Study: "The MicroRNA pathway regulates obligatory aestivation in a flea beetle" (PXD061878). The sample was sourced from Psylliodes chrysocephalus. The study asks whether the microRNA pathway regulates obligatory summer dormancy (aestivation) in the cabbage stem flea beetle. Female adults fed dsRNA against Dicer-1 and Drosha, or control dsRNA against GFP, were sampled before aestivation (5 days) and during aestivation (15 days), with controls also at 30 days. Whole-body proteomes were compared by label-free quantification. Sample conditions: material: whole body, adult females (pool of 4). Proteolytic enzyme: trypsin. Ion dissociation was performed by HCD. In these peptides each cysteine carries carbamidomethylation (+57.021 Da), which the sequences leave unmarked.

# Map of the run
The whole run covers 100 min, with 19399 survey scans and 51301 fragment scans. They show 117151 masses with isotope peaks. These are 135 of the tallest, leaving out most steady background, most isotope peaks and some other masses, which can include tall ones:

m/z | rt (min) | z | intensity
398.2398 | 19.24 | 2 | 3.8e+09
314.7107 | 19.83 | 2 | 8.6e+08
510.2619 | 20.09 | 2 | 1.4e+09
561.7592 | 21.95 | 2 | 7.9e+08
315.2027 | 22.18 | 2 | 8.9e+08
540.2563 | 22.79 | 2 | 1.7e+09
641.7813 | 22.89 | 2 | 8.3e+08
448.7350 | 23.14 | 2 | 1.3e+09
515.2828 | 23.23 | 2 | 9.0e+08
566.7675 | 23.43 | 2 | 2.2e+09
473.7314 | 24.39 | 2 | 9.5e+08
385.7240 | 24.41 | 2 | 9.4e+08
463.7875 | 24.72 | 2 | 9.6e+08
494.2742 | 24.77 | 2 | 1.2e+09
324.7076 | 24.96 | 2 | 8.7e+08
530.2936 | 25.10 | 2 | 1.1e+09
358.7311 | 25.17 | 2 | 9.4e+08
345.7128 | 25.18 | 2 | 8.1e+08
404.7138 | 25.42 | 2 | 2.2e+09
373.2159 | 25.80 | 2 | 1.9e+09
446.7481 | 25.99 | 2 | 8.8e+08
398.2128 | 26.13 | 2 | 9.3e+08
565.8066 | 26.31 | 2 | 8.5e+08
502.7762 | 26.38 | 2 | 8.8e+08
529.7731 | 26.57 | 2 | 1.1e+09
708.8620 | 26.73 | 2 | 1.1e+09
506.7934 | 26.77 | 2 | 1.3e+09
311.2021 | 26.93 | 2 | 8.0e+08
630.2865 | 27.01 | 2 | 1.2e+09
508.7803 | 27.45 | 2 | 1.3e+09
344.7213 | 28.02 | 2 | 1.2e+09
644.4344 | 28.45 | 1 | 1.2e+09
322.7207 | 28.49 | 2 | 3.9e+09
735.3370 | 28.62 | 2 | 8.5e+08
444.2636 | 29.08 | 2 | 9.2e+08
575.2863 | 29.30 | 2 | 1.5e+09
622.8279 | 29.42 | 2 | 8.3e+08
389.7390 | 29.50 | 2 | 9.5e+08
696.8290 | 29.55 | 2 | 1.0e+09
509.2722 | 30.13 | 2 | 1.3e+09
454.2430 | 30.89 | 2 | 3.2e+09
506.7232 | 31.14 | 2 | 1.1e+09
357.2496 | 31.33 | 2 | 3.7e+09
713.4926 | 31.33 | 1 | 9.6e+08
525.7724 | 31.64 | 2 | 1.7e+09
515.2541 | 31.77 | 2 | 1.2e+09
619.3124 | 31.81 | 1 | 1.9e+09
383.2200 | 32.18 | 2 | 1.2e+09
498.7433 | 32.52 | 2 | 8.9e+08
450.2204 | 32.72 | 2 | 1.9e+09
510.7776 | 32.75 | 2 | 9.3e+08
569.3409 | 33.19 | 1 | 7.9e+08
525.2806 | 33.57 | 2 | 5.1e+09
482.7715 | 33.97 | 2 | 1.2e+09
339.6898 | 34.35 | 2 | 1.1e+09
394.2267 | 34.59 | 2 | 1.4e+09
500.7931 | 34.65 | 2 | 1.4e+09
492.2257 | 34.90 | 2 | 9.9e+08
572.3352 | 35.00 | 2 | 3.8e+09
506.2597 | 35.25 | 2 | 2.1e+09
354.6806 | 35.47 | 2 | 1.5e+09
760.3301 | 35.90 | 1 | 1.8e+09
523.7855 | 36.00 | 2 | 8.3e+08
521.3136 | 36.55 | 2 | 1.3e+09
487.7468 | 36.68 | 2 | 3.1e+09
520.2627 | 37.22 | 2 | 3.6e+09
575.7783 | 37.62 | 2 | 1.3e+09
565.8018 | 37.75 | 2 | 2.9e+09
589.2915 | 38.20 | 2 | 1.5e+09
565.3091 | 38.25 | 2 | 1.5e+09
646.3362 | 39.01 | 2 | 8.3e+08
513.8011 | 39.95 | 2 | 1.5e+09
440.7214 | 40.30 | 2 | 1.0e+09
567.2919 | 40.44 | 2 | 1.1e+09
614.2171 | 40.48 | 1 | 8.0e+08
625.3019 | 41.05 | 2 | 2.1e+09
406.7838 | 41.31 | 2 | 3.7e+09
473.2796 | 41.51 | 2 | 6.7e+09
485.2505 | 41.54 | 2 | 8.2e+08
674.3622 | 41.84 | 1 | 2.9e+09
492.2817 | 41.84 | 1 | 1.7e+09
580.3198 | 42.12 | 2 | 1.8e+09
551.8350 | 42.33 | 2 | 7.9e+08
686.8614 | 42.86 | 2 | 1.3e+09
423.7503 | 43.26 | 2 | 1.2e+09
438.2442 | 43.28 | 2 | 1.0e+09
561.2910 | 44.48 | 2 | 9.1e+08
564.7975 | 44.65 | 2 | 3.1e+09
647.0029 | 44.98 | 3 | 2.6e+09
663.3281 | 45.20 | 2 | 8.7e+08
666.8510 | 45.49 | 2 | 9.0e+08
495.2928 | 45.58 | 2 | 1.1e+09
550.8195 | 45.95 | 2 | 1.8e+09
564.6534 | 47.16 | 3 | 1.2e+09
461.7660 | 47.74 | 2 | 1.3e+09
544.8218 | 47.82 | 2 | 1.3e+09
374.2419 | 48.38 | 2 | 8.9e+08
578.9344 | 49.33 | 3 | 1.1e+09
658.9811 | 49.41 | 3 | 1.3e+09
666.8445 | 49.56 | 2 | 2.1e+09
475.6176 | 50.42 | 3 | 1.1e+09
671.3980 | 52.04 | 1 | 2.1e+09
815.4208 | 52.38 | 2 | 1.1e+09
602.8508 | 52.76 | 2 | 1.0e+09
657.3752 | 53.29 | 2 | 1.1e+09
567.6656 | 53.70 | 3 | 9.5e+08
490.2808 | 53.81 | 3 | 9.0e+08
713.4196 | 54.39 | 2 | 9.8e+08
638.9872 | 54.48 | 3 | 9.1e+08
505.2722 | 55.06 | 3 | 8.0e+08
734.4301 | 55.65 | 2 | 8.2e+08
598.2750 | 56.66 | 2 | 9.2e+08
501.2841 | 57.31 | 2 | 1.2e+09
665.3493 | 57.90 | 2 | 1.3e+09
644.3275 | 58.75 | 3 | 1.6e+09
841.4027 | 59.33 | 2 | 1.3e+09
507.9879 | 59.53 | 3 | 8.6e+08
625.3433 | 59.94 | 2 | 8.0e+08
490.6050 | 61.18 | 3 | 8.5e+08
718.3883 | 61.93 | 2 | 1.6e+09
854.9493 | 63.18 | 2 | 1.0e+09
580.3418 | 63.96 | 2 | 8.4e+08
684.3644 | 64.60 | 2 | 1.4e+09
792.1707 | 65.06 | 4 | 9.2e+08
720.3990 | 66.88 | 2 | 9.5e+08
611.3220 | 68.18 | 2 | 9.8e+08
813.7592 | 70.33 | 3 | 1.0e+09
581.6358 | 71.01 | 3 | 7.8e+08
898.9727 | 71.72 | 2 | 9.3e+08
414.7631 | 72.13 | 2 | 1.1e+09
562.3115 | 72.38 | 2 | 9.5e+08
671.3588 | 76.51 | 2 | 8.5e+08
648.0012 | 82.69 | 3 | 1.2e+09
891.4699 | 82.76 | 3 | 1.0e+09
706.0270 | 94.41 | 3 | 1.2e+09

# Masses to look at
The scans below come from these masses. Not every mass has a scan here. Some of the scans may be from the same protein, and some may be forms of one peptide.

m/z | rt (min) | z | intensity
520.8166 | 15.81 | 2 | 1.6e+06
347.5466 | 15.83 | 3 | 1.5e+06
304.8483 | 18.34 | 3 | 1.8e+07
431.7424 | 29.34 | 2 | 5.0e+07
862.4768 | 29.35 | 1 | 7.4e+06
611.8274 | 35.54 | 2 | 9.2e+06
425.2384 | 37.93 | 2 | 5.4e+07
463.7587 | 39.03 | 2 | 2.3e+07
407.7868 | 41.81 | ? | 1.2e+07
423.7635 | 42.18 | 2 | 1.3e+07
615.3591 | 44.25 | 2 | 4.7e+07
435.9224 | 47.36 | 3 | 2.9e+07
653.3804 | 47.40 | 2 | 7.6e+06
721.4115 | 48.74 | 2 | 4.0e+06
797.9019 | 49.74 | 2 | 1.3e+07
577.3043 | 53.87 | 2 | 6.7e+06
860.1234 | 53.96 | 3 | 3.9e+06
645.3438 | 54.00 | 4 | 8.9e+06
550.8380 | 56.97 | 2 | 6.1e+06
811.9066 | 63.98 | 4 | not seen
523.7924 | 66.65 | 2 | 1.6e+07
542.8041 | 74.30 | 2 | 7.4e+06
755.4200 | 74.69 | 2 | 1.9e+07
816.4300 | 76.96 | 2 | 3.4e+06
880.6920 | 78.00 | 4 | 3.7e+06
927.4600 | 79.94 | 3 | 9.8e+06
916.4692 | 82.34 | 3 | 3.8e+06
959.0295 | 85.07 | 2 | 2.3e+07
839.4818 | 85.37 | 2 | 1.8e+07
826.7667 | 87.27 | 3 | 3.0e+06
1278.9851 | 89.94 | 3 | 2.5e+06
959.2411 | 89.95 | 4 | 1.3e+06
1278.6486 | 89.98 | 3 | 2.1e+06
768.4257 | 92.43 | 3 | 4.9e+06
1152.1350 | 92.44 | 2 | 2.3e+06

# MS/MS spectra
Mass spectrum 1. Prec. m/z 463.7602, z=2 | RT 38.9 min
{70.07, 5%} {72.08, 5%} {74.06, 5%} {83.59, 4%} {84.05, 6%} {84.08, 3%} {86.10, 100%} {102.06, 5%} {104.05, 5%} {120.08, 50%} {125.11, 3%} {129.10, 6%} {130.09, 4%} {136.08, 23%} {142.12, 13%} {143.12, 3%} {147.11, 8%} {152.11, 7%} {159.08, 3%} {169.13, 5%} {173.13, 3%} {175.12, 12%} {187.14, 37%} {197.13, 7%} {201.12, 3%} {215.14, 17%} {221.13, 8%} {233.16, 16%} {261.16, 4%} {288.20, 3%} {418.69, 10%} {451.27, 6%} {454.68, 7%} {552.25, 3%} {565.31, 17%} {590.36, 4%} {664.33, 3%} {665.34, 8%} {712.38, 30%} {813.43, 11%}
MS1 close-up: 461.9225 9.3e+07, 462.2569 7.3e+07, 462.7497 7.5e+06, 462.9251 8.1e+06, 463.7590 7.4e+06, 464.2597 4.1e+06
Labelled peaks: y1 +R at 175.12, y2 +L at 288.20, y3 +Y at 451.27, y4 +N at 565.31, y5 +F at 712.38, y6 +T at 813.43, b2 +LT at 215.14, b2-H2O at 197.13, a2 at 187.14, Imm-T at 74.06, Imm-L/I at 86.10, Imm-F at 120.08, Imm-Y at 136.08
Match: LTFNYLR (almost certain)

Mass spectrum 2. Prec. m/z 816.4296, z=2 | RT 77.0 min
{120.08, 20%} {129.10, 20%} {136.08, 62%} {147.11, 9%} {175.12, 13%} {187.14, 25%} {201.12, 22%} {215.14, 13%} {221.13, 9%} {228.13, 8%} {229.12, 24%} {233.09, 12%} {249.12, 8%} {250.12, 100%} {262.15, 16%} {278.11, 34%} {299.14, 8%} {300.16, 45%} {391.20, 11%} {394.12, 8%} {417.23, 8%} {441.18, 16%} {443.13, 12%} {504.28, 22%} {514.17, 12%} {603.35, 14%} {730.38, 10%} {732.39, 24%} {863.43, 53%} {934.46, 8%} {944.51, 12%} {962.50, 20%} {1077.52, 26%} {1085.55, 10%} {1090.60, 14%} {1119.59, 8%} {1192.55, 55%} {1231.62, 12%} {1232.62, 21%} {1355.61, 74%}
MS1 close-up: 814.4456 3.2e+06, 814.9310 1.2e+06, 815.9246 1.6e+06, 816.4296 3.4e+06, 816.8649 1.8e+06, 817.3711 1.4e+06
Labelled peaks: y1 +K at 147.11, y8 at 962.50, y9 +K at 1090.60, b2 +ID at 229.12, y1-H2O at 129.10, a2 at 201.12
Match: IDLAEKNDM(ox)INVLK (less likely) / DIAVFETTGFYPIR as its M+3 isotope (less likely)
More than one peptide fits the precursor and some of the fragments.

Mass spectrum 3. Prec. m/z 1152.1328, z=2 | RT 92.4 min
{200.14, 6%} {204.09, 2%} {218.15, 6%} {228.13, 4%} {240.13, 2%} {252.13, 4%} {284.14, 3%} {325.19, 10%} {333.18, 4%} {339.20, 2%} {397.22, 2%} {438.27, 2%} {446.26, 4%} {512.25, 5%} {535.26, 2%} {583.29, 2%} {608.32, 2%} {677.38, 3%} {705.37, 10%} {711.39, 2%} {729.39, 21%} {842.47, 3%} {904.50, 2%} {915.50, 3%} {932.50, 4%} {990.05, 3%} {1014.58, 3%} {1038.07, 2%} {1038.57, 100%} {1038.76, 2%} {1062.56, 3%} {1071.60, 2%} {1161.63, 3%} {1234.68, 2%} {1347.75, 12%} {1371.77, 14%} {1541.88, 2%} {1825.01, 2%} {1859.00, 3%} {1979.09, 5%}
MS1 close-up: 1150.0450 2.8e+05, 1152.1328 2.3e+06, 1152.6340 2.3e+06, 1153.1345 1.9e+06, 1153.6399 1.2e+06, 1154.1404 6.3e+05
Labelled peaks: y2 +AK at 218.15, y3 +D at 333.18, y4 +L at 446.26, y6 +PW at 729.39, y7 +L at 842.47, y9 +GY at 1062.56, y10 +V at 1161.63, y12 +PI at 1371.77, y14 +GL at 1541.88, y16 +PW at 1825.01, y18 +PG at 1979.09, y18^2+ at 990.05, y19^2+ +P at 1038.57, b2 +NL at 228.13, b3 +P at 325.19, b9 at 932.50, y6-H2O at 711.39, y12-H2O^2+ at 677.38, a2 at 200.14, a9 at 904.50, int(PPG) at 252.13, int(PW) at 284.14, int(LPW) at 397.22, int(PWLD) at 512.25, int(PWLDA) at 583.29, int(PGPWGL) at 608.32
Match: NLPPGPWGLPIVGYLPWLDAK (almost certain)

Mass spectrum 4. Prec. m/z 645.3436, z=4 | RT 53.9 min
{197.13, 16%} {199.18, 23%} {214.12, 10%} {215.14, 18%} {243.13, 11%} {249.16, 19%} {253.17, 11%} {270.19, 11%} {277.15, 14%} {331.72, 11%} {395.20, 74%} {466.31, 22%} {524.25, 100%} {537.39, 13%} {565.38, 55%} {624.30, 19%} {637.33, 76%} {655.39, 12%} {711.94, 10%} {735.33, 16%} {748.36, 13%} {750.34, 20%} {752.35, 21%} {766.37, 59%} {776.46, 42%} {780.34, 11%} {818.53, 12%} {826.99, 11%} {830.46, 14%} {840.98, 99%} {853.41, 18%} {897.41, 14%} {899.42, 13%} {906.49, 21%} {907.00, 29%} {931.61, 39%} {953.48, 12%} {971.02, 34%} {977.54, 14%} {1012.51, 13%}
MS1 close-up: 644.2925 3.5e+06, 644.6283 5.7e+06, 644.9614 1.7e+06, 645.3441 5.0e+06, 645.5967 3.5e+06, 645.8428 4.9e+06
Labelled peaks: y3 +GYR at 395.20, y4 +E at 524.25, y5 +I at 637.33, y6 +E at 766.37, y7 +M at 897.41, b2 +IR at 270.19, b4 +PV at 466.31, b5 +V at 565.38, b6^2+ +P at 331.72, b8 +VG at 818.53, b9 +I at 931.61, b13^2+ at 655.39, b14^2+ +L at 711.94, b15^2+ +E at 776.46, b16^2+ +E at 840.98, b17^2+ +M at 906.49, b18^2+ +E at 971.02, y6-H2O at 748.36, b2-NH3 at 253.17, a5 at 537.39, int(PV) at 197.13, int(LE-CO) at 215.14, int(LE) at 243.13, b17^2+ iso1 at 907.00
Match: IRPVVPVGIPHGSLEEMEIEGYR as its M+1 isotope (almost certain)

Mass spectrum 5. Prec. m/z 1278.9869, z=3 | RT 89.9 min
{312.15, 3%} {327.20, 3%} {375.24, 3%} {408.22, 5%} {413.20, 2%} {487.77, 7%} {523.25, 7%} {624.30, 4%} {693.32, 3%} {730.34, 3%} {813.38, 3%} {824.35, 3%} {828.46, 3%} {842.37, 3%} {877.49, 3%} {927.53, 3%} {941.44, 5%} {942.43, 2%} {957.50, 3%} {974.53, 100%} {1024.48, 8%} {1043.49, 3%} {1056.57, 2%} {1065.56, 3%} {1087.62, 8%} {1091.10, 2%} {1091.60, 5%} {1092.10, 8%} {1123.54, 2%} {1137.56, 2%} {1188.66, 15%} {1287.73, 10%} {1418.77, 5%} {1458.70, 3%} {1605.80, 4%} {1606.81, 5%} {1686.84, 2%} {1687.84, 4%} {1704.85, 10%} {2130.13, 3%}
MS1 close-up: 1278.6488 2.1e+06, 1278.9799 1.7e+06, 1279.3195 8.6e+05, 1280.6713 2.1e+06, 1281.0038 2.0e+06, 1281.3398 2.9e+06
Labelled peaks: y3 +SIR at 375.24, y8 at 974.53, y8^2+ at 487.77, y9 +L at 1087.62, y10 +T at 1188.66, y11 +V at 1287.73, y12 +M at 1418.77, b3 +NVI at 327.20, b8 at 828.46, b9 +V at 927.53, b10 +E at 1056.57, b14 at 1458.70, b15 +F at 1605.80, b16 +V at 1704.85, y8-NH3 at 957.50, b16-H2O at 1686.84, int(PVD) at 312.15, int(VPNP) at 408.22, int(PVDT) at 413.20, int(PNPVD) at 523.25, int(PNPVDT) at 624.30, b15 iso1 at 1606.81, b16-H2O iso1 at 1687.84
Match: NVIAGPLYVEDDTAFVPNPVDTSMVTLPPYIESIR as its M+2 isotope (highly likely) / NVIAGPLYVEDDTAFVPN(deam)PVDTSMVTLPPYIESIR as its M+1 isotope (less likely)
A deamidated peptide is hard to tell from a heavier isotope of the unmodified one.

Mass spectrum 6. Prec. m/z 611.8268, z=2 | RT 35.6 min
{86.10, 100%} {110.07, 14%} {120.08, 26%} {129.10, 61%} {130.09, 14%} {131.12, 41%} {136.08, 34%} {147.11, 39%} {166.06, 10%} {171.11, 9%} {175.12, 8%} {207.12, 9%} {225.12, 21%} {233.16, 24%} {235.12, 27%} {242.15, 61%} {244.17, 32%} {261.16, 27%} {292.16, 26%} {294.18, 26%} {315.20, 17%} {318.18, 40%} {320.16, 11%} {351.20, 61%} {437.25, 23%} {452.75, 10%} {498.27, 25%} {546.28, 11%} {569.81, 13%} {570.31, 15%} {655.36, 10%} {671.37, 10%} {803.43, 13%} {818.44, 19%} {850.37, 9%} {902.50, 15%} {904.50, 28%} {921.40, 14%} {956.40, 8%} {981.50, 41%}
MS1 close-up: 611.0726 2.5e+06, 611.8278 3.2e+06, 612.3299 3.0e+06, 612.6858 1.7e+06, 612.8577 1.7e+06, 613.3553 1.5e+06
Labelled peaks: y1 +K at 147.11, y2 +P at 244.17, y3 +A at 315.20, y6 +QEV at 671.37, y7 +F at 818.44, y8 +Y at 981.50, b2 +LQ at 242.15, y1-H2O at 129.10, y1-NH3 at 130.09, y9-H2O^2+ at 546.28, b2-NH3 at 225.12, int(VA) at 171.11, Imm-L/I at 86.10, Imm-F at 120.08, Imm-Y at 136.08
Match: LQYFQEVAPK (almost certain)

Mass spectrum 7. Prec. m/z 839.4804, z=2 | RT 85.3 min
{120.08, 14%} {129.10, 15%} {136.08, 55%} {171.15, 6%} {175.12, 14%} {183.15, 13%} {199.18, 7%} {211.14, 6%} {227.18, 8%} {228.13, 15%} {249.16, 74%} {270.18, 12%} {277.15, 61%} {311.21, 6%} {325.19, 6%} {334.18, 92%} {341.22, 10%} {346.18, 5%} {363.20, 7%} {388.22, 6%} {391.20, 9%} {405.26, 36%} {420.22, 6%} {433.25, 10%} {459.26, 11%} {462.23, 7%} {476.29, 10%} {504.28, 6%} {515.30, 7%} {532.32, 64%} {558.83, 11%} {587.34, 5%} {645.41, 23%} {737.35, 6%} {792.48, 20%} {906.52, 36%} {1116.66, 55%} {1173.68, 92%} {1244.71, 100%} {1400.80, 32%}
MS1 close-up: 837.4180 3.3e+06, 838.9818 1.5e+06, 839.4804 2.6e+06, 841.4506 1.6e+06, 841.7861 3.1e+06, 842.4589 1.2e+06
Labelled peaks: y1 +R at 175.12, y4 +PFL at 532.32, y5 +L at 645.41, y6 +F at 792.48, y7 +N at 906.52, y9 +PI at 1116.66, y9^2+ at 558.83, y10 +G at 1173.68, y10^2+ at 587.34, y11 +A at 1244.71, y13 +GV at 1400.80, b2 +YL at 277.15, b3 +G at 334.18, b4 +V at 433.25, b5 +A at 504.28, y4-NH3 at 515.30, a2 at 249.16, a5 at 476.29, int(PI-CO) at 183.15, int(PI) at 211.14, int(IN) at 228.13, int(LGV) at 270.18, int(PIN) at 325.19, int(LGVA) at 341.22, Imm-F at 120.08, Imm-Y at 136.08
Match: YLGVAGPINFLPFLR as its M+1 isotope (almost certain)

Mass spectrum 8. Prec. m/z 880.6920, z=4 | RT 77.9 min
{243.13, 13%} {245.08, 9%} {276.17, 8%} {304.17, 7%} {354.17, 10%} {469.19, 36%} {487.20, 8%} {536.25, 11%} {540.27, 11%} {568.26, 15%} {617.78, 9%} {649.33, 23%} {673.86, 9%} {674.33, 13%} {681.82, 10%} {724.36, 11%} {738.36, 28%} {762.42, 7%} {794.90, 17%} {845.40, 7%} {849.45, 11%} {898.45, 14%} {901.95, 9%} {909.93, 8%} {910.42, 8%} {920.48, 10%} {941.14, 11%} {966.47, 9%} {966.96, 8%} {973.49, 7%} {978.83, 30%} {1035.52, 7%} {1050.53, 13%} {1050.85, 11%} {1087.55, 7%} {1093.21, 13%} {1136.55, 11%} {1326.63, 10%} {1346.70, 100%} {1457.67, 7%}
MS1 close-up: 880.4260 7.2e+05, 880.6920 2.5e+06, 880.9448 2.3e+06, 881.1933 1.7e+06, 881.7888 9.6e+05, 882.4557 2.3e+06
Labelled peaks: y4 at 536.25, y5 +L at 649.33, y6 +I at 762.42, y7 +S at 849.45, y8 +A at 920.48, y9 +D at 1035.52, y10 +T at 1136.55, y12 +PL at 1346.70, y12^2+ at 673.86, y24^3+ at 898.45, y25^3+ +Q at 941.14, y26^3+ +L at 978.83, y29^3+ +EDV at 1093.21, b2 +EL at 243.13, b4 +ED at 487.20, b19^2+ at 1087.55, b3-H2O at 354.17, b4-H2O at 469.19, b5-H2O at 568.26, int(ED) at 245.08
Match: ELEDVLQGRPPSMEDLNHLPLTDASILETMR (highly likely)

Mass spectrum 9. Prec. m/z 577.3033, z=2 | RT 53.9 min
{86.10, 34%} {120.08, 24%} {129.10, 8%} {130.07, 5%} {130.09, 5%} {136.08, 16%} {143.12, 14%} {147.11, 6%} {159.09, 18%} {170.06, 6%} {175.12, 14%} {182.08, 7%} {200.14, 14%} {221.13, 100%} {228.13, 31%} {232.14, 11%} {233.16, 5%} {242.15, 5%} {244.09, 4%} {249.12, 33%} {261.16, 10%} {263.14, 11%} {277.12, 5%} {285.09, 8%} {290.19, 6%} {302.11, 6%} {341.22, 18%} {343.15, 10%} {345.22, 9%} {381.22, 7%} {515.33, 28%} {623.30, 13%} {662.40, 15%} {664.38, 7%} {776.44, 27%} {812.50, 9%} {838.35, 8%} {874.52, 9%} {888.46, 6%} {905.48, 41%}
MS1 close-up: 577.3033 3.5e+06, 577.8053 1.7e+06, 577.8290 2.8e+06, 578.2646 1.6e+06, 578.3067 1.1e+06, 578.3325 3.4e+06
Labelled peaks: y1 +R at 175.12, y2 +G at 232.14, y3 +L at 345.22, y5 +GL at 515.33, y6 +F at 662.40, y7 +N at 776.44, y8 +E at 905.48, b2 +TF at 249.12, y8-NH3 at 888.46, a2 at 221.13, int(EN) at 244.09, int(FE) at 277.12, int(GLLG) at 341.22, Imm-L/I at 86.10, Imm-F at 120.08
Match: TFENFGLLGR (almost certain)

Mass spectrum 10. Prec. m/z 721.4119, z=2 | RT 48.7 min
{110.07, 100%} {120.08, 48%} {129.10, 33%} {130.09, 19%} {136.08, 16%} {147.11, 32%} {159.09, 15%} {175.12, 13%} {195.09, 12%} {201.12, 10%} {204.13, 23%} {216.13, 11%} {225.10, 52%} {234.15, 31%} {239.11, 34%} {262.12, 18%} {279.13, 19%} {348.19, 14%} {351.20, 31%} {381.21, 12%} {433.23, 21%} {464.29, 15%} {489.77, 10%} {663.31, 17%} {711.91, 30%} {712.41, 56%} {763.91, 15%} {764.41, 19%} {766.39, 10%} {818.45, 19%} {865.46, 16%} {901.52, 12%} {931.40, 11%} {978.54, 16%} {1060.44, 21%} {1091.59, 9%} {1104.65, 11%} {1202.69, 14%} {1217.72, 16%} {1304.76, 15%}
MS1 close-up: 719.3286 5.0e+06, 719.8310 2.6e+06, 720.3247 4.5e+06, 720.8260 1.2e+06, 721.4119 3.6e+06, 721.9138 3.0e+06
Labelled peaks: y1 +K at 147.11, y2 +G at 204.13, y3 +F at 351.20, y4 +I at 464.29, y11 at 1104.65, y12 +L at 1217.72, y13 +S at 1304.76, b2 +HS at 225.10, b8 at 766.39, b9 +V at 865.46, b9^2+ at 433.23, b10 +I at 978.54, b10^2+ at 489.77, y1-H2O at 129.10, y1-NH3 at 130.09, parent-H2O^2+ at 712.41, int(SL) at 201.12, Imm-H at 110.07, Imm-F at 120.08
Match: HSLGSAVNVIIFGK (almost certain)

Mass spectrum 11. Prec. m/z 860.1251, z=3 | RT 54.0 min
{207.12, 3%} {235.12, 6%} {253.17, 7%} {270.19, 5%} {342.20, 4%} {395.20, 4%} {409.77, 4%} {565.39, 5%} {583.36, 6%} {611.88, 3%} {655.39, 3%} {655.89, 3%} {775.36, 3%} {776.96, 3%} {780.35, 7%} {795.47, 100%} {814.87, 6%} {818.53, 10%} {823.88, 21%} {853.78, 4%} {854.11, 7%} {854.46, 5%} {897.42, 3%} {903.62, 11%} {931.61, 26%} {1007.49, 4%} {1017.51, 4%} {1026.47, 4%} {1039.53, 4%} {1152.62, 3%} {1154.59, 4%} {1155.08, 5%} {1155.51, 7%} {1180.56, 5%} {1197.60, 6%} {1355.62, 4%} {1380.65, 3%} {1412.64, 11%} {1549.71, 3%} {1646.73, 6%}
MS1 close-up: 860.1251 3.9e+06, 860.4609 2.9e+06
Labelled peaks: y3 +GYR at 395.20, y7 at 897.42, y8 +E at 1026.47, y9 +E at 1155.51, y11 +SL at 1355.62, y12 +G at 1412.64, y13 +H at 1549.71, y13^2+ at 775.36, y14 +P at 1646.73, y14^2+ at 823.88, y21^2+ at 1154.59, b2 +IR at 270.19, b5 +PVV at 565.39, b8 +PVG at 818.53, b8^2+ at 409.77, b9 +I at 931.61, b11^2+ +PH at 583.36, b12^2+ +G at 611.88, b13^2+ +S at 655.39, y14-H2O^2+ at 814.87, b2-NH3 at 253.17, a9 at 903.62, parent-H2O^3+ at 853.78, parent-NH3^3+ at 854.11, int(PH-CO) at 207.12, int(PH) at 235.12, b13^2+ iso1 at 655.89
Match: IRPVVPVGIPHGSLEEMEIEGYR as its M+1 isotope (almost certain)

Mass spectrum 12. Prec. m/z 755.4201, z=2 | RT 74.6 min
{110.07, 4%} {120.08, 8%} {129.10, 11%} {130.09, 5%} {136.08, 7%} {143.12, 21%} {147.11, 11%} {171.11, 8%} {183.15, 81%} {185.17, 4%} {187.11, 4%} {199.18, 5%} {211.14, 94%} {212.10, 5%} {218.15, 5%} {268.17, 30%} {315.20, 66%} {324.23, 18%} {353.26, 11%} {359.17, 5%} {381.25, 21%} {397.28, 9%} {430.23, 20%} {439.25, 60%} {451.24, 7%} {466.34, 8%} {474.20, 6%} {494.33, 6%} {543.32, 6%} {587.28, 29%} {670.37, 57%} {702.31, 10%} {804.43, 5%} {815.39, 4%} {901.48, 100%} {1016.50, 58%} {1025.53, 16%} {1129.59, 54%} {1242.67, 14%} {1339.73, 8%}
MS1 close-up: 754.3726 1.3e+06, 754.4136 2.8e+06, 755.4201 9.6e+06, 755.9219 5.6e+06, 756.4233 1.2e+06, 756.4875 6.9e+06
Labelled peaks: y1 +K at 147.11, y2 +A at 218.15, y3 +P at 315.20, y4 +D at 430.23, y5 +I at 543.32, y7 +NF at 804.43, y8 +P at 901.48, y8^2+ at 451.24, y9 +D at 1016.50, y10 +I at 1129.59, y11 +L at 1242.67, y12 +P at 1339.73, y12^2+ at 670.37, b2 +GL at 171.11, b3 +P at 268.17, b4 +L at 381.25, b5 +I at 494.33, y1-H2O at 129.10, y1-NH3 at 130.09, a2 at 143.12, a4 at 353.26, a5 at 466.34, int(LP-CO) at 183.15, int(LP) at 211.14, int(PN) at 212.10, int(LPL) at 324.23, int(PNF) at 359.17, int(PLID) at 439.25, int(DPNF) at 474.20, int(PNFID) at 587.28, Imm-F at 120.08
Match: GLPLIDPNFIDPAK (almost certain)

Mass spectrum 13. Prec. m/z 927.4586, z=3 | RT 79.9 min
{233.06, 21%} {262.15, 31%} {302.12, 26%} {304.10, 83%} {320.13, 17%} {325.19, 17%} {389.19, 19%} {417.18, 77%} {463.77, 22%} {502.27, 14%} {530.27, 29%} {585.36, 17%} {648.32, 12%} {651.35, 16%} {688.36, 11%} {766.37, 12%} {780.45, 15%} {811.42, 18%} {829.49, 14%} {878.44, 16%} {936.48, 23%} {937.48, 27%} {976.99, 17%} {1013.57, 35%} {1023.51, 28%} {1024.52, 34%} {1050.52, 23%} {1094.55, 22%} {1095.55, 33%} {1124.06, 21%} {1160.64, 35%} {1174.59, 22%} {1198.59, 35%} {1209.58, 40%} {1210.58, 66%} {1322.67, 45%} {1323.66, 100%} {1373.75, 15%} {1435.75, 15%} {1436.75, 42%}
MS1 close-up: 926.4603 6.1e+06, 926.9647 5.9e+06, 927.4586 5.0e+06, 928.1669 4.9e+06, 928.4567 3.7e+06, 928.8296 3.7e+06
Labelled peaks: y6 at 688.36, y18^2+ at 976.99, y19^2+ +F at 1050.52, y20^2+ +F at 1124.06, y21^2+ +T at 1174.59, b3 +TSM at 320.13, b3-H2O at 302.12, b11-H2O at 1210.58
Match: TSMLTFFNNTADDLGHTIINLQEGK (highly likely)

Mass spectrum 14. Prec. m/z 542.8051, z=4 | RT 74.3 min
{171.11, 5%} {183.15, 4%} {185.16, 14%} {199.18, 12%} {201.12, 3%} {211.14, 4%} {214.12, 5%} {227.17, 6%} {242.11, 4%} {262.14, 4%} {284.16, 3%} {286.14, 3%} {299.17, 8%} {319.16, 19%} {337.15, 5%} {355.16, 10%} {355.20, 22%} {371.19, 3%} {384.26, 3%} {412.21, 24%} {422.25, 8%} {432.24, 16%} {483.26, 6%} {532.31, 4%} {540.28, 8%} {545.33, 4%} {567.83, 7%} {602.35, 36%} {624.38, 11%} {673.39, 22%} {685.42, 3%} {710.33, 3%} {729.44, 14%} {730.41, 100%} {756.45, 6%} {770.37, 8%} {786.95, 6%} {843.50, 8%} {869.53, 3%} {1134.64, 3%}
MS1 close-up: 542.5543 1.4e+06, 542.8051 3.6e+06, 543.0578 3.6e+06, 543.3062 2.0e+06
Labelled peaks: -
Match: unassigned

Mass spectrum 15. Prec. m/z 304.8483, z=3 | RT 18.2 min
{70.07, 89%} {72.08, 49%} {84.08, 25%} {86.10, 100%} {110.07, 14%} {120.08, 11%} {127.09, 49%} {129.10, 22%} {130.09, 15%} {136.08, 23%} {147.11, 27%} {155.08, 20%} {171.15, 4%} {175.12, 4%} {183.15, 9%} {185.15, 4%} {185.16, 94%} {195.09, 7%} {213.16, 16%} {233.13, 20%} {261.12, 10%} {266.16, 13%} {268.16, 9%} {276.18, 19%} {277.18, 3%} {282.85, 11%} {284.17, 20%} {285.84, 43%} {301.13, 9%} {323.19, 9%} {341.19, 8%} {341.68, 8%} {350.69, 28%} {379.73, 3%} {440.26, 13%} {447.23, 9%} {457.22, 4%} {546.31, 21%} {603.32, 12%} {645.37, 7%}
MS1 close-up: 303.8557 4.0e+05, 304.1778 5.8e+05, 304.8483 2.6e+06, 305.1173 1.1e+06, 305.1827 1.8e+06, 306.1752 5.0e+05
Labelled peaks: y1 +K at 147.11, y2 +H at 284.17, y3 +Y at 447.23, y4 +V at 546.31, y5 +V at 645.37, y5^2+ at 323.19, y6^2+ +L at 379.73, y7^3+ +P at 285.84, b2 +GP at 155.08, b3 +L at 268.16, y1-H2O at 129.10, y1-NH3 at 130.09, y2-H2O at 266.16, a2 at 127.09, int(LV-CO) at 185.16, int(LV) at 213.16, int(YH) at 301.13, Imm-P at 70.07, Imm-V at 72.08, Imm-K-NH3 at 84.08, Imm-L/I at 86.10, Imm-H at 110.07, Imm-Y at 136.08
Match: GPLVVYHK (almost certain)

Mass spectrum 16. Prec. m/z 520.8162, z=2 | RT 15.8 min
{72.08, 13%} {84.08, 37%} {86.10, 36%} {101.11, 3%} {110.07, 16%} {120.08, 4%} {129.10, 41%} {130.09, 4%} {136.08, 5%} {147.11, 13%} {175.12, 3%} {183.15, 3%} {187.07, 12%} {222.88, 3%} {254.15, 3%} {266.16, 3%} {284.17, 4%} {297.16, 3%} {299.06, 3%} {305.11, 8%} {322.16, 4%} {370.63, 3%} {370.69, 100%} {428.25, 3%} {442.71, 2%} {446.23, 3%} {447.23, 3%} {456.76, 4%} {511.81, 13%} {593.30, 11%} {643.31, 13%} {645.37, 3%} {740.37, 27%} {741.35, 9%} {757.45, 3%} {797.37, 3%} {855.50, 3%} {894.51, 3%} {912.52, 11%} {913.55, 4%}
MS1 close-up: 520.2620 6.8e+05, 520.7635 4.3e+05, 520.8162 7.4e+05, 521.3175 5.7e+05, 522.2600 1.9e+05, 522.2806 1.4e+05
Against scan 15, the neutral mass is about 128.09 Da heavier. Shared peaks include scan 15's y1, y2, y3 and y5.
Labelled peaks: y1 +K at 147.11, y2 +H at 284.17, y3 +Y at 447.23, y5 +VV at 645.37, y7 +PL at 855.50, y7^2+ at 428.25, y8 +G at 912.52, y8^2+ at 456.76, b7 at 757.45, b8 +H at 894.51, y1-H2O at 129.10, y1-NH3 at 130.09, y2-H2O at 266.16, a1 at 101.11, parent-H2O^2+ at 511.81, Imm-V at 72.08, Imm-K-NH3 at 84.08, Imm-L/I at 86.10, Imm-H at 110.07, Imm-Y at 136.08
Match: KGPLVVYHK (almost certain)

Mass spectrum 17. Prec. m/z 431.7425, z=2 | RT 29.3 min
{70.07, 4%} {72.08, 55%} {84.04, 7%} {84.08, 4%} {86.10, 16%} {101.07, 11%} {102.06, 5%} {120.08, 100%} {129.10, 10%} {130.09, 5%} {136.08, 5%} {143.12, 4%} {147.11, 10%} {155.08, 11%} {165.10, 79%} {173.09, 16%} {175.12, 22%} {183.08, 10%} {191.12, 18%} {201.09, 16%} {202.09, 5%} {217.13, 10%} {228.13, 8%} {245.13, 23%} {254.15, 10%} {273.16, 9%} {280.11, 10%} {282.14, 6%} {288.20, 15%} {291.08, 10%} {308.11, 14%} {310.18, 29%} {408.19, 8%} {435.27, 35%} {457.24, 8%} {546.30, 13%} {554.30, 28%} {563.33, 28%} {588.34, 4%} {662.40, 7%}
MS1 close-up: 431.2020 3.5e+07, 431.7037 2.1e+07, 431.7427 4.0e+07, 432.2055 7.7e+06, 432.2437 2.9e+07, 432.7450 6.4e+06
Labelled peaks: y1 +R at 175.12, y2 +L at 288.20, y3 +F at 435.27, y4 +Q at 563.33, y5 +V at 662.40, b2 +EA at 201.09, y4-NH3 at 546.30, b2-H2O at 183.08, a1 at 102.06, a2 at 173.09, int(VQ) at 228.13, Imm-V at 72.08, Imm-E-H2O at 84.04, Imm-L/I at 86.10, Imm-Q at 101.07, Imm-F at 120.08
Match: EAVQFLR (almost certain)

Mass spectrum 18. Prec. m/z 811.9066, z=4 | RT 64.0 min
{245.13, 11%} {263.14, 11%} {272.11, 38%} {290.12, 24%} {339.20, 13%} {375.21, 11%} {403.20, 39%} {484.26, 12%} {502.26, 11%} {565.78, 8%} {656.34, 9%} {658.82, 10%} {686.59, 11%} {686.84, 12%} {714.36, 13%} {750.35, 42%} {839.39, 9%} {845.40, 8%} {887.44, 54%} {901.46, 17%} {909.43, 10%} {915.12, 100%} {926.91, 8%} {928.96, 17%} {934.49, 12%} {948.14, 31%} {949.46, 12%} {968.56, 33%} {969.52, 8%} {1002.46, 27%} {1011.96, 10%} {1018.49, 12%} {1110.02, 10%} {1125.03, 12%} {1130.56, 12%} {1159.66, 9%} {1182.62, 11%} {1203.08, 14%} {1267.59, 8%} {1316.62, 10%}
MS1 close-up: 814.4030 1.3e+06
Labelled peaks: y7 at 887.44, y8 +D at 1002.46, y9 +K at 1130.56, y9^2+ at 565.78, y10 +W at 1316.62, y10^2+ at 658.82, y15^2+ at 949.46, y18^2+ +ALH at 1110.02, y19^2+ +W at 1203.08, y22^3+ +PLQ at 915.12, y23^3+ +V at 948.14, b3 +GTM at 290.12, b4 +L at 403.20, b5 +V at 502.26, b3-H2O at 272.11, b5-H2O at 484.26, a4 at 375.21, int(ML) at 245.13, int(PLQ) at 339.20
Match: GTMLVPLQWALHHDETVWKDPEQFNPR (highly likely)

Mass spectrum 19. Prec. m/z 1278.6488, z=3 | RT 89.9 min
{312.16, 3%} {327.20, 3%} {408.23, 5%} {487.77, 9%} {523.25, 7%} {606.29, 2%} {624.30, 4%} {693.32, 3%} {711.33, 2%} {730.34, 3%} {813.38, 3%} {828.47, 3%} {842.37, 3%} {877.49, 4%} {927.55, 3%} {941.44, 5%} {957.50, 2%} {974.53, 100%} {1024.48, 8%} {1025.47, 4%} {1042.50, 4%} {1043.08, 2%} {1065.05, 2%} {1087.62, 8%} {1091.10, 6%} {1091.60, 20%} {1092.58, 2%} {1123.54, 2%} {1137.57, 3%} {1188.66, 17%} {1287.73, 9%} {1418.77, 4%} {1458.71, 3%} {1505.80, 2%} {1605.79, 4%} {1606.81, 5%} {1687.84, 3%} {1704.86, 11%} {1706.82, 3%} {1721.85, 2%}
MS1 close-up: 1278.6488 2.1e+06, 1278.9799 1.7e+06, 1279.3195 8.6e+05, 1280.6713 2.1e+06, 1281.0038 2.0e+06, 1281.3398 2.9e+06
Labelled peaks: y7 at 877.49, y8 +P at 974.53, y8^2+ at 487.77, y9 +L at 1087.62, y10 +T at 1188.66, y11 +V at 1287.73, y12 +M at 1418.77, y13 +S at 1505.80, y19^2+ at 1065.05, b3 +NVI at 327.20, b8 at 828.47, b14 at 1458.71, b15 +F at 1605.79, b16 +V at 1704.86, y8-NH3 at 957.50, b16-NH3 at 1687.84, int(PVD) at 312.16, int(VPNP) at 408.23, int(PNPVD) at 523.25, int(PNPVDT) at 624.30
Match: NVIAGPLYVEDDTAFVPNPVDTSMVTLPPYIESIR as its M+1 isotope (highly likely)

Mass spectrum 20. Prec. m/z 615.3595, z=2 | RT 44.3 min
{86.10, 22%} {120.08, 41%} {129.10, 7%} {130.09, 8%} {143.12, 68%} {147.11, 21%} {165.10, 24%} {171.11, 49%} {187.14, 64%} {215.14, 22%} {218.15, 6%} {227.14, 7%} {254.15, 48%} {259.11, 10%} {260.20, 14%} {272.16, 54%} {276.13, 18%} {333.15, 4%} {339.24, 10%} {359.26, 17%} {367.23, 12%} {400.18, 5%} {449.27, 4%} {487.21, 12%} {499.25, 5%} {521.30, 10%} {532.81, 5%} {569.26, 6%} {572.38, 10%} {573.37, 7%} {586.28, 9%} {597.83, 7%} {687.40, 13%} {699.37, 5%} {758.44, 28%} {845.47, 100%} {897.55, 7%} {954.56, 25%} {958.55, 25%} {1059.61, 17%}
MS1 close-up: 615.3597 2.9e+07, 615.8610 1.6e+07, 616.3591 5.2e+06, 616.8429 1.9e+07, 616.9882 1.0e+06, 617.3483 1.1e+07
Labelled peaks: y1 +K at 147.11, y2 +I at 260.20, y3 +V at 359.26, y5 +NV at 572.38, y6 +D at 687.40, y7 +A at 758.44, y8 +S at 845.47, y9 +L at 958.55, y10 +T at 1059.61, b2 +GI at 171.11, b3 +T at 272.16, y1-H2O at 129.10, y1-NH3 at 130.09, y10-H2O^2+ at 521.30, b3-H2O at 254.15, b4-H2O at 367.23, a2 at 143.12, int(IT-CO) at 187.14, int(IT) at 215.14, int(ADNV) at 400.18, Imm-L/I at 86.10
Match: GITLSADNVVIK (almost certain)

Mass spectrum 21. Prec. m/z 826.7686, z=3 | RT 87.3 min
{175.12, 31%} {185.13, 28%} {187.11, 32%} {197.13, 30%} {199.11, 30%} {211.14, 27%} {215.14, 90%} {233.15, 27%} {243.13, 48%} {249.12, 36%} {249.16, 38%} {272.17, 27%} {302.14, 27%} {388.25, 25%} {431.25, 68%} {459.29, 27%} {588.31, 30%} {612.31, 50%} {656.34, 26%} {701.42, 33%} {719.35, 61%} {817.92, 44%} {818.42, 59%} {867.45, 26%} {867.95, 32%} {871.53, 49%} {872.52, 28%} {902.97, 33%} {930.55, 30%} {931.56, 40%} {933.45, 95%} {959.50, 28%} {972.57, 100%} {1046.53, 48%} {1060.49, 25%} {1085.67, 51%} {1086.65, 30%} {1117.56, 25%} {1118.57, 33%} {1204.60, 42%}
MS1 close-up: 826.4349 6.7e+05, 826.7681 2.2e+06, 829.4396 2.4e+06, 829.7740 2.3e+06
Labelled peaks: y1 +R at 175.12, y2 +P at 272.17, y5 +PNE at 612.31, y14^2+ at 817.92, y15^2+ +V at 867.45, y16^2+ +A at 902.97, y20^2+ at 1118.57, b2 +EI at 243.13, y4-H2O^2+ at 249.12, b6-H2O at 656.34, a2 at 215.14, y14^2+ iso1 at 818.42, y15^2+ iso1 at 867.95
Match: EIGFNLAVLLTNLAEHMPNEPR (highly likely)

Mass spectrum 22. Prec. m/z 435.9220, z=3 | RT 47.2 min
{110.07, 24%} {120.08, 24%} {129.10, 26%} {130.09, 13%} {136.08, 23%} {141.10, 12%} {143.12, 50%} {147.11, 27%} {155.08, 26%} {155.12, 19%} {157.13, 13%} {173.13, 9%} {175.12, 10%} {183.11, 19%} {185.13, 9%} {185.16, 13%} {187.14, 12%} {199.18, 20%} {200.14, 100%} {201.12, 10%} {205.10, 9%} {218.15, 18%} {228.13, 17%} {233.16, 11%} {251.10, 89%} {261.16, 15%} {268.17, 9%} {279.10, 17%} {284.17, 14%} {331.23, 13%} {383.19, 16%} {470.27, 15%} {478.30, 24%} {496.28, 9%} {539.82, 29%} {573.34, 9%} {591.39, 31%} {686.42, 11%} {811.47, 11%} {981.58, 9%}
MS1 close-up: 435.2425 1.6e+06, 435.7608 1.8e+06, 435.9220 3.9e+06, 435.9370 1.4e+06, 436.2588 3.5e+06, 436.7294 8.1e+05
Labelled peaks: y1 +K at 147.11, y2 +H at 284.17, y4 +SV at 470.27, y7 +DLI at 811.47, y9 +GI at 981.58, y10^2+ +P at 539.82, b2 +NI at 228.13, y1-H2O at 129.10, y1-NH3 at 130.09, a2 at 200.14, int(IPG) at 268.17, int(PGID) at 383.19, int(PGIDL) at 496.28, Imm-H at 110.07
Match: NIPGIDLISVHK (almost certain)

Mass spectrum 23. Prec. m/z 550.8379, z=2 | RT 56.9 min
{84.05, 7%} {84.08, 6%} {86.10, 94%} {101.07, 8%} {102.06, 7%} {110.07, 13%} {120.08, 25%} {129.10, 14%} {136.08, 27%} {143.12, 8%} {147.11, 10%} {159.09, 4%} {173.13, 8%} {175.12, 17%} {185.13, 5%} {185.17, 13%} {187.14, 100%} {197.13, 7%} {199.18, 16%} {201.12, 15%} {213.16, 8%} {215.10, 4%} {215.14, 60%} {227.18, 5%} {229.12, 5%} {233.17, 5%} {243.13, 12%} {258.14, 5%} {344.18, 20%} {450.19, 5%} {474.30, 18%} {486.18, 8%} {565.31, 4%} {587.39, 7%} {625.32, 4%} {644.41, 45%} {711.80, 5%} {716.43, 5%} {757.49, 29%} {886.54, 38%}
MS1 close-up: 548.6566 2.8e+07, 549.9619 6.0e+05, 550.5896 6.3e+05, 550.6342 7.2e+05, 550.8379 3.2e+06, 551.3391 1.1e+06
Labelled peaks: y1 +R at 175.12, y4 +SVL at 474.30, y5 +I at 587.39, y6 +G at 644.41, y7 +L at 757.49, y8 +E at 886.54, b2 +TL at 215.14, b3 +E at 344.18, b2-H2O at 197.13, a2 at 187.14, int(IS-CO) at 173.13, int(VL-CO) at 185.17, int(IS) at 201.12, int(VL) at 213.16, int(LE) at 243.13, int(GIS) at 258.14, Imm-E-H2O at 84.05, Imm-L/I at 86.10, Imm-E at 102.06
Match: TLELGISVLR (almost certain)

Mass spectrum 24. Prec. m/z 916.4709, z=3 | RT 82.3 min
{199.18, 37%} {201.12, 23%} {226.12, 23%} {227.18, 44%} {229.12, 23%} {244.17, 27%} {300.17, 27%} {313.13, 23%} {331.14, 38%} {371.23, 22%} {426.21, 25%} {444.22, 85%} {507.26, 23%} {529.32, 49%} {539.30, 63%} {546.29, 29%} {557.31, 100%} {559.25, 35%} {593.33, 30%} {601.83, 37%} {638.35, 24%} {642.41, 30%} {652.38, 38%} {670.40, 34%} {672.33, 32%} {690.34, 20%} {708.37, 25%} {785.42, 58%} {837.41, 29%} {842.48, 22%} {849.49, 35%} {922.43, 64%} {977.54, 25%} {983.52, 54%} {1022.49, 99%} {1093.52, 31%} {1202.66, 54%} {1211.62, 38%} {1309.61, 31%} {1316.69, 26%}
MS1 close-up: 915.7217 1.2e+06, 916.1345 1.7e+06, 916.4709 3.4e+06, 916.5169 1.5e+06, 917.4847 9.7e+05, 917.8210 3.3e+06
Labelled peaks: y6 at 708.37, y7 +E at 837.41, y9 +GQ at 1022.49, y10 +A at 1093.52, y12 +DT at 1309.61, b2 +IL at 227.18, b11 at 1211.62, a2 at 199.18
Match: ILLDGEDVQIDILDTAGQEDYAAIR as its M+1 isotope (highly likely)

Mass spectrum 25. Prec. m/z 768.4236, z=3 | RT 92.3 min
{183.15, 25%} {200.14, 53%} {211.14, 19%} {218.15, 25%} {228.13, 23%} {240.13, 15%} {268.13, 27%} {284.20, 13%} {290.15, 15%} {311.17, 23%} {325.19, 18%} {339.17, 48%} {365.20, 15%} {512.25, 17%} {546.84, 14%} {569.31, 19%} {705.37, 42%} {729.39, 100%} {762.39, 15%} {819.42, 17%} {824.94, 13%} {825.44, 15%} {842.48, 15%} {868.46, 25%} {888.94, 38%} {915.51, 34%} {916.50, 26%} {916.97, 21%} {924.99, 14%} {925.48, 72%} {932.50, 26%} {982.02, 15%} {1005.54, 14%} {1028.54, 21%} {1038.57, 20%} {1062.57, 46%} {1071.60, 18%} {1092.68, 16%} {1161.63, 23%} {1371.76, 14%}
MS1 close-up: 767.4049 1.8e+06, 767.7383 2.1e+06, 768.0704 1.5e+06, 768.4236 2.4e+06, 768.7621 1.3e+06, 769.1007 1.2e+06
The same neutral mass as scan 3, in a different charge state and at about the same time. Shared peaks include scan 3's b9, y2, y6, y7, y9, y10, y12 and y19^2+.
Labelled peaks: y2 +AK at 218.15, y6 at 729.39, y6^2+ at 365.20, y7 +L at 842.48, y8 +Y at 1005.54, y9 +G at 1062.57, y10 +V at 1161.63, y12 +PI at 1371.76, y19^2+ at 1038.57, b2 +NL at 228.13, b3 +P at 325.19, b7 at 762.39, b8 +G at 819.42, b9 +L at 932.50, a2 at 200.14, int(LP-CO) at 183.15, int(LP) at 211.14, int(PWLD) at 512.25
Match: NLPPGPWGLPIVGYLPWLDAK (almost certain)

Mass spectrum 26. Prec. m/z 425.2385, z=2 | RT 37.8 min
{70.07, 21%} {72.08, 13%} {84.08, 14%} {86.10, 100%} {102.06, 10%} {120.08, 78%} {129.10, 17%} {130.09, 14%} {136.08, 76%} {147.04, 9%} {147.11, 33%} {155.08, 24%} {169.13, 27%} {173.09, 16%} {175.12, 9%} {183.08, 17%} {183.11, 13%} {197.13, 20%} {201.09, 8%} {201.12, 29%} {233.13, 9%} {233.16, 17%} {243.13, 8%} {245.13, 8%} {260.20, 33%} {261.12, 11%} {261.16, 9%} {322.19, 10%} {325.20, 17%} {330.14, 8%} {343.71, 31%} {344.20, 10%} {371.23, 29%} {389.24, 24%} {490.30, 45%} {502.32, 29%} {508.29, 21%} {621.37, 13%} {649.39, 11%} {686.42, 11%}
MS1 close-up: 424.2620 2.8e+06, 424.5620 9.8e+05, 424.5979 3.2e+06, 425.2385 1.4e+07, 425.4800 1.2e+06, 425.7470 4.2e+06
Labelled peaks: y1 +K at 147.11, y2 +L at 260.20, y3 +E at 389.24, y4 +L at 502.32, y5 +F at 649.39, y5^2+ at 325.20, b2 +EA at 201.09, y1-H2O at 129.10, y1-NH3 at 130.09, y3-H2O at 371.23, b2-H2O at 183.08, b3-H2O at 330.14, a1 at 102.06, a2 at 173.09, int(FL-CO) at 233.16, int(LE) at 243.13, int(FL) at 261.16, Imm-K-NH3 at 84.08, Imm-L/I at 86.10, Imm-F at 120.08
Match: EAFLELK (almost certain)

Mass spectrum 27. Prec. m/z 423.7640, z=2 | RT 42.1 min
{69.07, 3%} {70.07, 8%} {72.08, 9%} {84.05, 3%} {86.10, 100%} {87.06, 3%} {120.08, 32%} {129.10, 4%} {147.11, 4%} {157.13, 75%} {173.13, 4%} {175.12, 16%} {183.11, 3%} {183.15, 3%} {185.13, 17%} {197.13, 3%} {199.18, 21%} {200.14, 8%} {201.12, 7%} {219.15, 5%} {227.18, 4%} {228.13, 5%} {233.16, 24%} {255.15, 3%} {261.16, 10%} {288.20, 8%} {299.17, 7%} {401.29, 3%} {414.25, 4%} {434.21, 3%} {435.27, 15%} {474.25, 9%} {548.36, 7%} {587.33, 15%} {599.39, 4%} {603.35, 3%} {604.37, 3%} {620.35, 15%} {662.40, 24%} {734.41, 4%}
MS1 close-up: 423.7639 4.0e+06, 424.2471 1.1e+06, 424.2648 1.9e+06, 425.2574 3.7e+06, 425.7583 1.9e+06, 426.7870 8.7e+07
Labelled peaks: y1 +R at 175.12, y2 +I at 288.20, y3 +F at 435.27, y4 +I at 548.36, y5 +N at 662.40, b2 +AI at 185.13, b3 +N at 299.17, a2 at 157.13, int(IN-CO) at 200.14, int(IN) at 228.13, int(IF-CO) at 233.16, int(IF) at 261.16, Imm-L/I at 86.10, Imm-N at 87.06, Imm-F at 120.08
Match: AINIFIR (highly likely)

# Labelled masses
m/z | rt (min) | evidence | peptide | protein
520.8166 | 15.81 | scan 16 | KGPLVVYHK | Large ribosomal subunit protein uL4 C-terminal domain-containing protein (A0A9P0CRF0)
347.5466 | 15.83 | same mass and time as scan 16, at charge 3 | KGPLVVYHK | Large ribosomal subunit protein uL4 C-terminal domain-containing protein (A0A9P0CRF0)
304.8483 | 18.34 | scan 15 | GPLVVYHK | Large ribosomal subunit protein uL4 C-terminal domain-containing protein (A0A9P0CRF0)
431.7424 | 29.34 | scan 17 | EAVQFLR | Large ribosomal subunit protein uL4 C-terminal domain-containing protein (A0A9P0CRF0)
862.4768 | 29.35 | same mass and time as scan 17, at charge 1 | EAVQFLR | Large ribosomal subunit protein uL4 C-terminal domain-containing protein (A0A9P0CRF0)
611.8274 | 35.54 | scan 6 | LQYFQEVAPK | Cytochrome P450 (A0A9P0CD34)
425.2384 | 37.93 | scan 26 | EAFLELK | NADH dehydrogenase [ubiquinone] 1 beta subcomplex subunit 11, mitochondrial (A0A9P0GGA3)
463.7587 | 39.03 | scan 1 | LTFNYLR | Cytochrome P450 (A0A9P0CD34)
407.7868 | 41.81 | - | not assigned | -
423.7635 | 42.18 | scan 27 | AINIFIR | Ryanodine receptor (A0A9P0D3I1)
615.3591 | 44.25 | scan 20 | GITLSADNVVIK | Large ribosomal subunit protein uL4 C-terminal domain-containing protein (A0A9P0CRF0)
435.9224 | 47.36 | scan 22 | NIPGIDLISVHK | Large ribosomal subunit protein uL4 C-terminal domain-containing protein (A0A9P0CRF0)
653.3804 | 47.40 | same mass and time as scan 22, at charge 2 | NIPGIDLISVHK | Large ribosomal subunit protein uL4 C-terminal domain-containing protein (A0A9P0CRF0)
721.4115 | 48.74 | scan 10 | HSLGSAVNVIIFGK | Cytochrome P450 (A0A9P0CD34)
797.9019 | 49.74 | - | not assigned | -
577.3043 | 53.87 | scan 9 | TFENFGLLGR | Histone deacetylase domain-containing protein (A0A9P0CH54)
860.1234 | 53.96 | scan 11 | IRPVVPVGIPHGSLEEMEIEGYR as its M+1 isotope | Cytochrome P450 (A0A9P0CD34)
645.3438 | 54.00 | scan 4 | IRPVVPVGIPHGSLEEMEIEGYR as its M+1 isotope | Cytochrome P450 (A0A9P0CD34)
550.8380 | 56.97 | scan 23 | TLELGISVLR | Ryanodine receptor (A0A9P0D3I1)
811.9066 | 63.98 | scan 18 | GTMLVPLQWALHHDETVWKDPEQFNPR | Cytochrome P450 (A0A9P0CD34)
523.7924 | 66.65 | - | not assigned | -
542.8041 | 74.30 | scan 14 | not assigned | -
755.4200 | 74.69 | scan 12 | GLPLIDPNFIDPAK | NADH dehydrogenase [ubiquinone] 1 beta subcomplex subunit 11, mitochondrial (A0A9P0GGA3)
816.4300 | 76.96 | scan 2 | IDLAEKNDM(ox)INVLK (only a guess) | -
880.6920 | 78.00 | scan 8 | ELEDVLQGRPPSMEDLNHLPLTDASILETMR | Cytochrome P450 (A0A9P0CD34)
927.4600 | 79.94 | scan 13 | TSMLTFFNNTADDLGHTIINLQEGK | Ryanodine receptor (A0A9P0D3I1)
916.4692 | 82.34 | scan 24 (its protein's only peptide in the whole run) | ILLDGEDVQIDILDTAGQEDYAAIR as its M+1 isotope | small monomeric GTPase (A0A9P0D317) (rests on one peptide)
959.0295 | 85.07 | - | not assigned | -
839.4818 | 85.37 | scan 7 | YLGVAGPINFLPFLR as its M+1 isotope | Cytochrome P450 (A0A9P0CD34)
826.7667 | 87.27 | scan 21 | EIGFNLAVLLTNLAEHMPNEPR | Ryanodine receptor (A0A9P0D3I1)
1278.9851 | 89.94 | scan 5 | NVIAGPLYVEDDTAFVPNPVDTSMVTLPPYIESIR as its M+2 isotope | Ryanodine receptor (A0A9P0D3I1)
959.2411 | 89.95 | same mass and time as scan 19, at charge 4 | NVIAGPLYVEDDTAFVPNPVDTSMVTLPPYIESIR as its M+1 isotope | Ryanodine receptor (A0A9P0D3I1)
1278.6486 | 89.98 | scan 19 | NVIAGPLYVEDDTAFVPNPVDTSMVTLPPYIESIR as its M+1 isotope | Ryanodine receptor (A0A9P0D3I1)
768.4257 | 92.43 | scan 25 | NLPPGPWGLPIVGYLPWLDAK | Cytochrome P450 (A0A9P0CD34)
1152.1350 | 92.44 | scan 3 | NLPPGPWGLPIVGYLPWLDAK | Cytochrome P450 (A0A9P0CD34)

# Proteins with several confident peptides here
- Scans 1, 3, 4, 6, 7, 8, 10, 11, 18 and 25: 8 peptides of Cytochrome P450 (PSYICH_LOCUS2722, A0A9P0CD34). These scans cover residues 39-59, 135-141, 187-200, 212-236, 350-403 and 407-433 of its 515 residues.
- Scans 5, 13, 19, 21, 23 and 27: 5 peptides of Ryanodine receptor (PSYICH_LOCUS13587, A0A9P0D3I1). These scans cover residues 835-869, 3208-3232, 3782-3788, 3936-3945 and 4271-4292 of its 5121 residues.
- Scans 12 and 26: 2 peptides of NADH dehydrogenase [ubiquinone] 1 beta subcomplex subunit 11, mitochondrial (PSYICH_LOCUS9092, A0A9P0GGA3). These scans cover residues 100-106 and 112-125 of its 141 residues.
- Scans 15, 16, 17, 20 and 22: 5 peptides of Large ribosomal subunit protein uL4 C-terminal domain-containing protein (PSYICH_LOCUS5565, A0A9P0CRF0). These scans cover residues 169-175, 208-216, 226-237 and 362-373 of its 407 residues.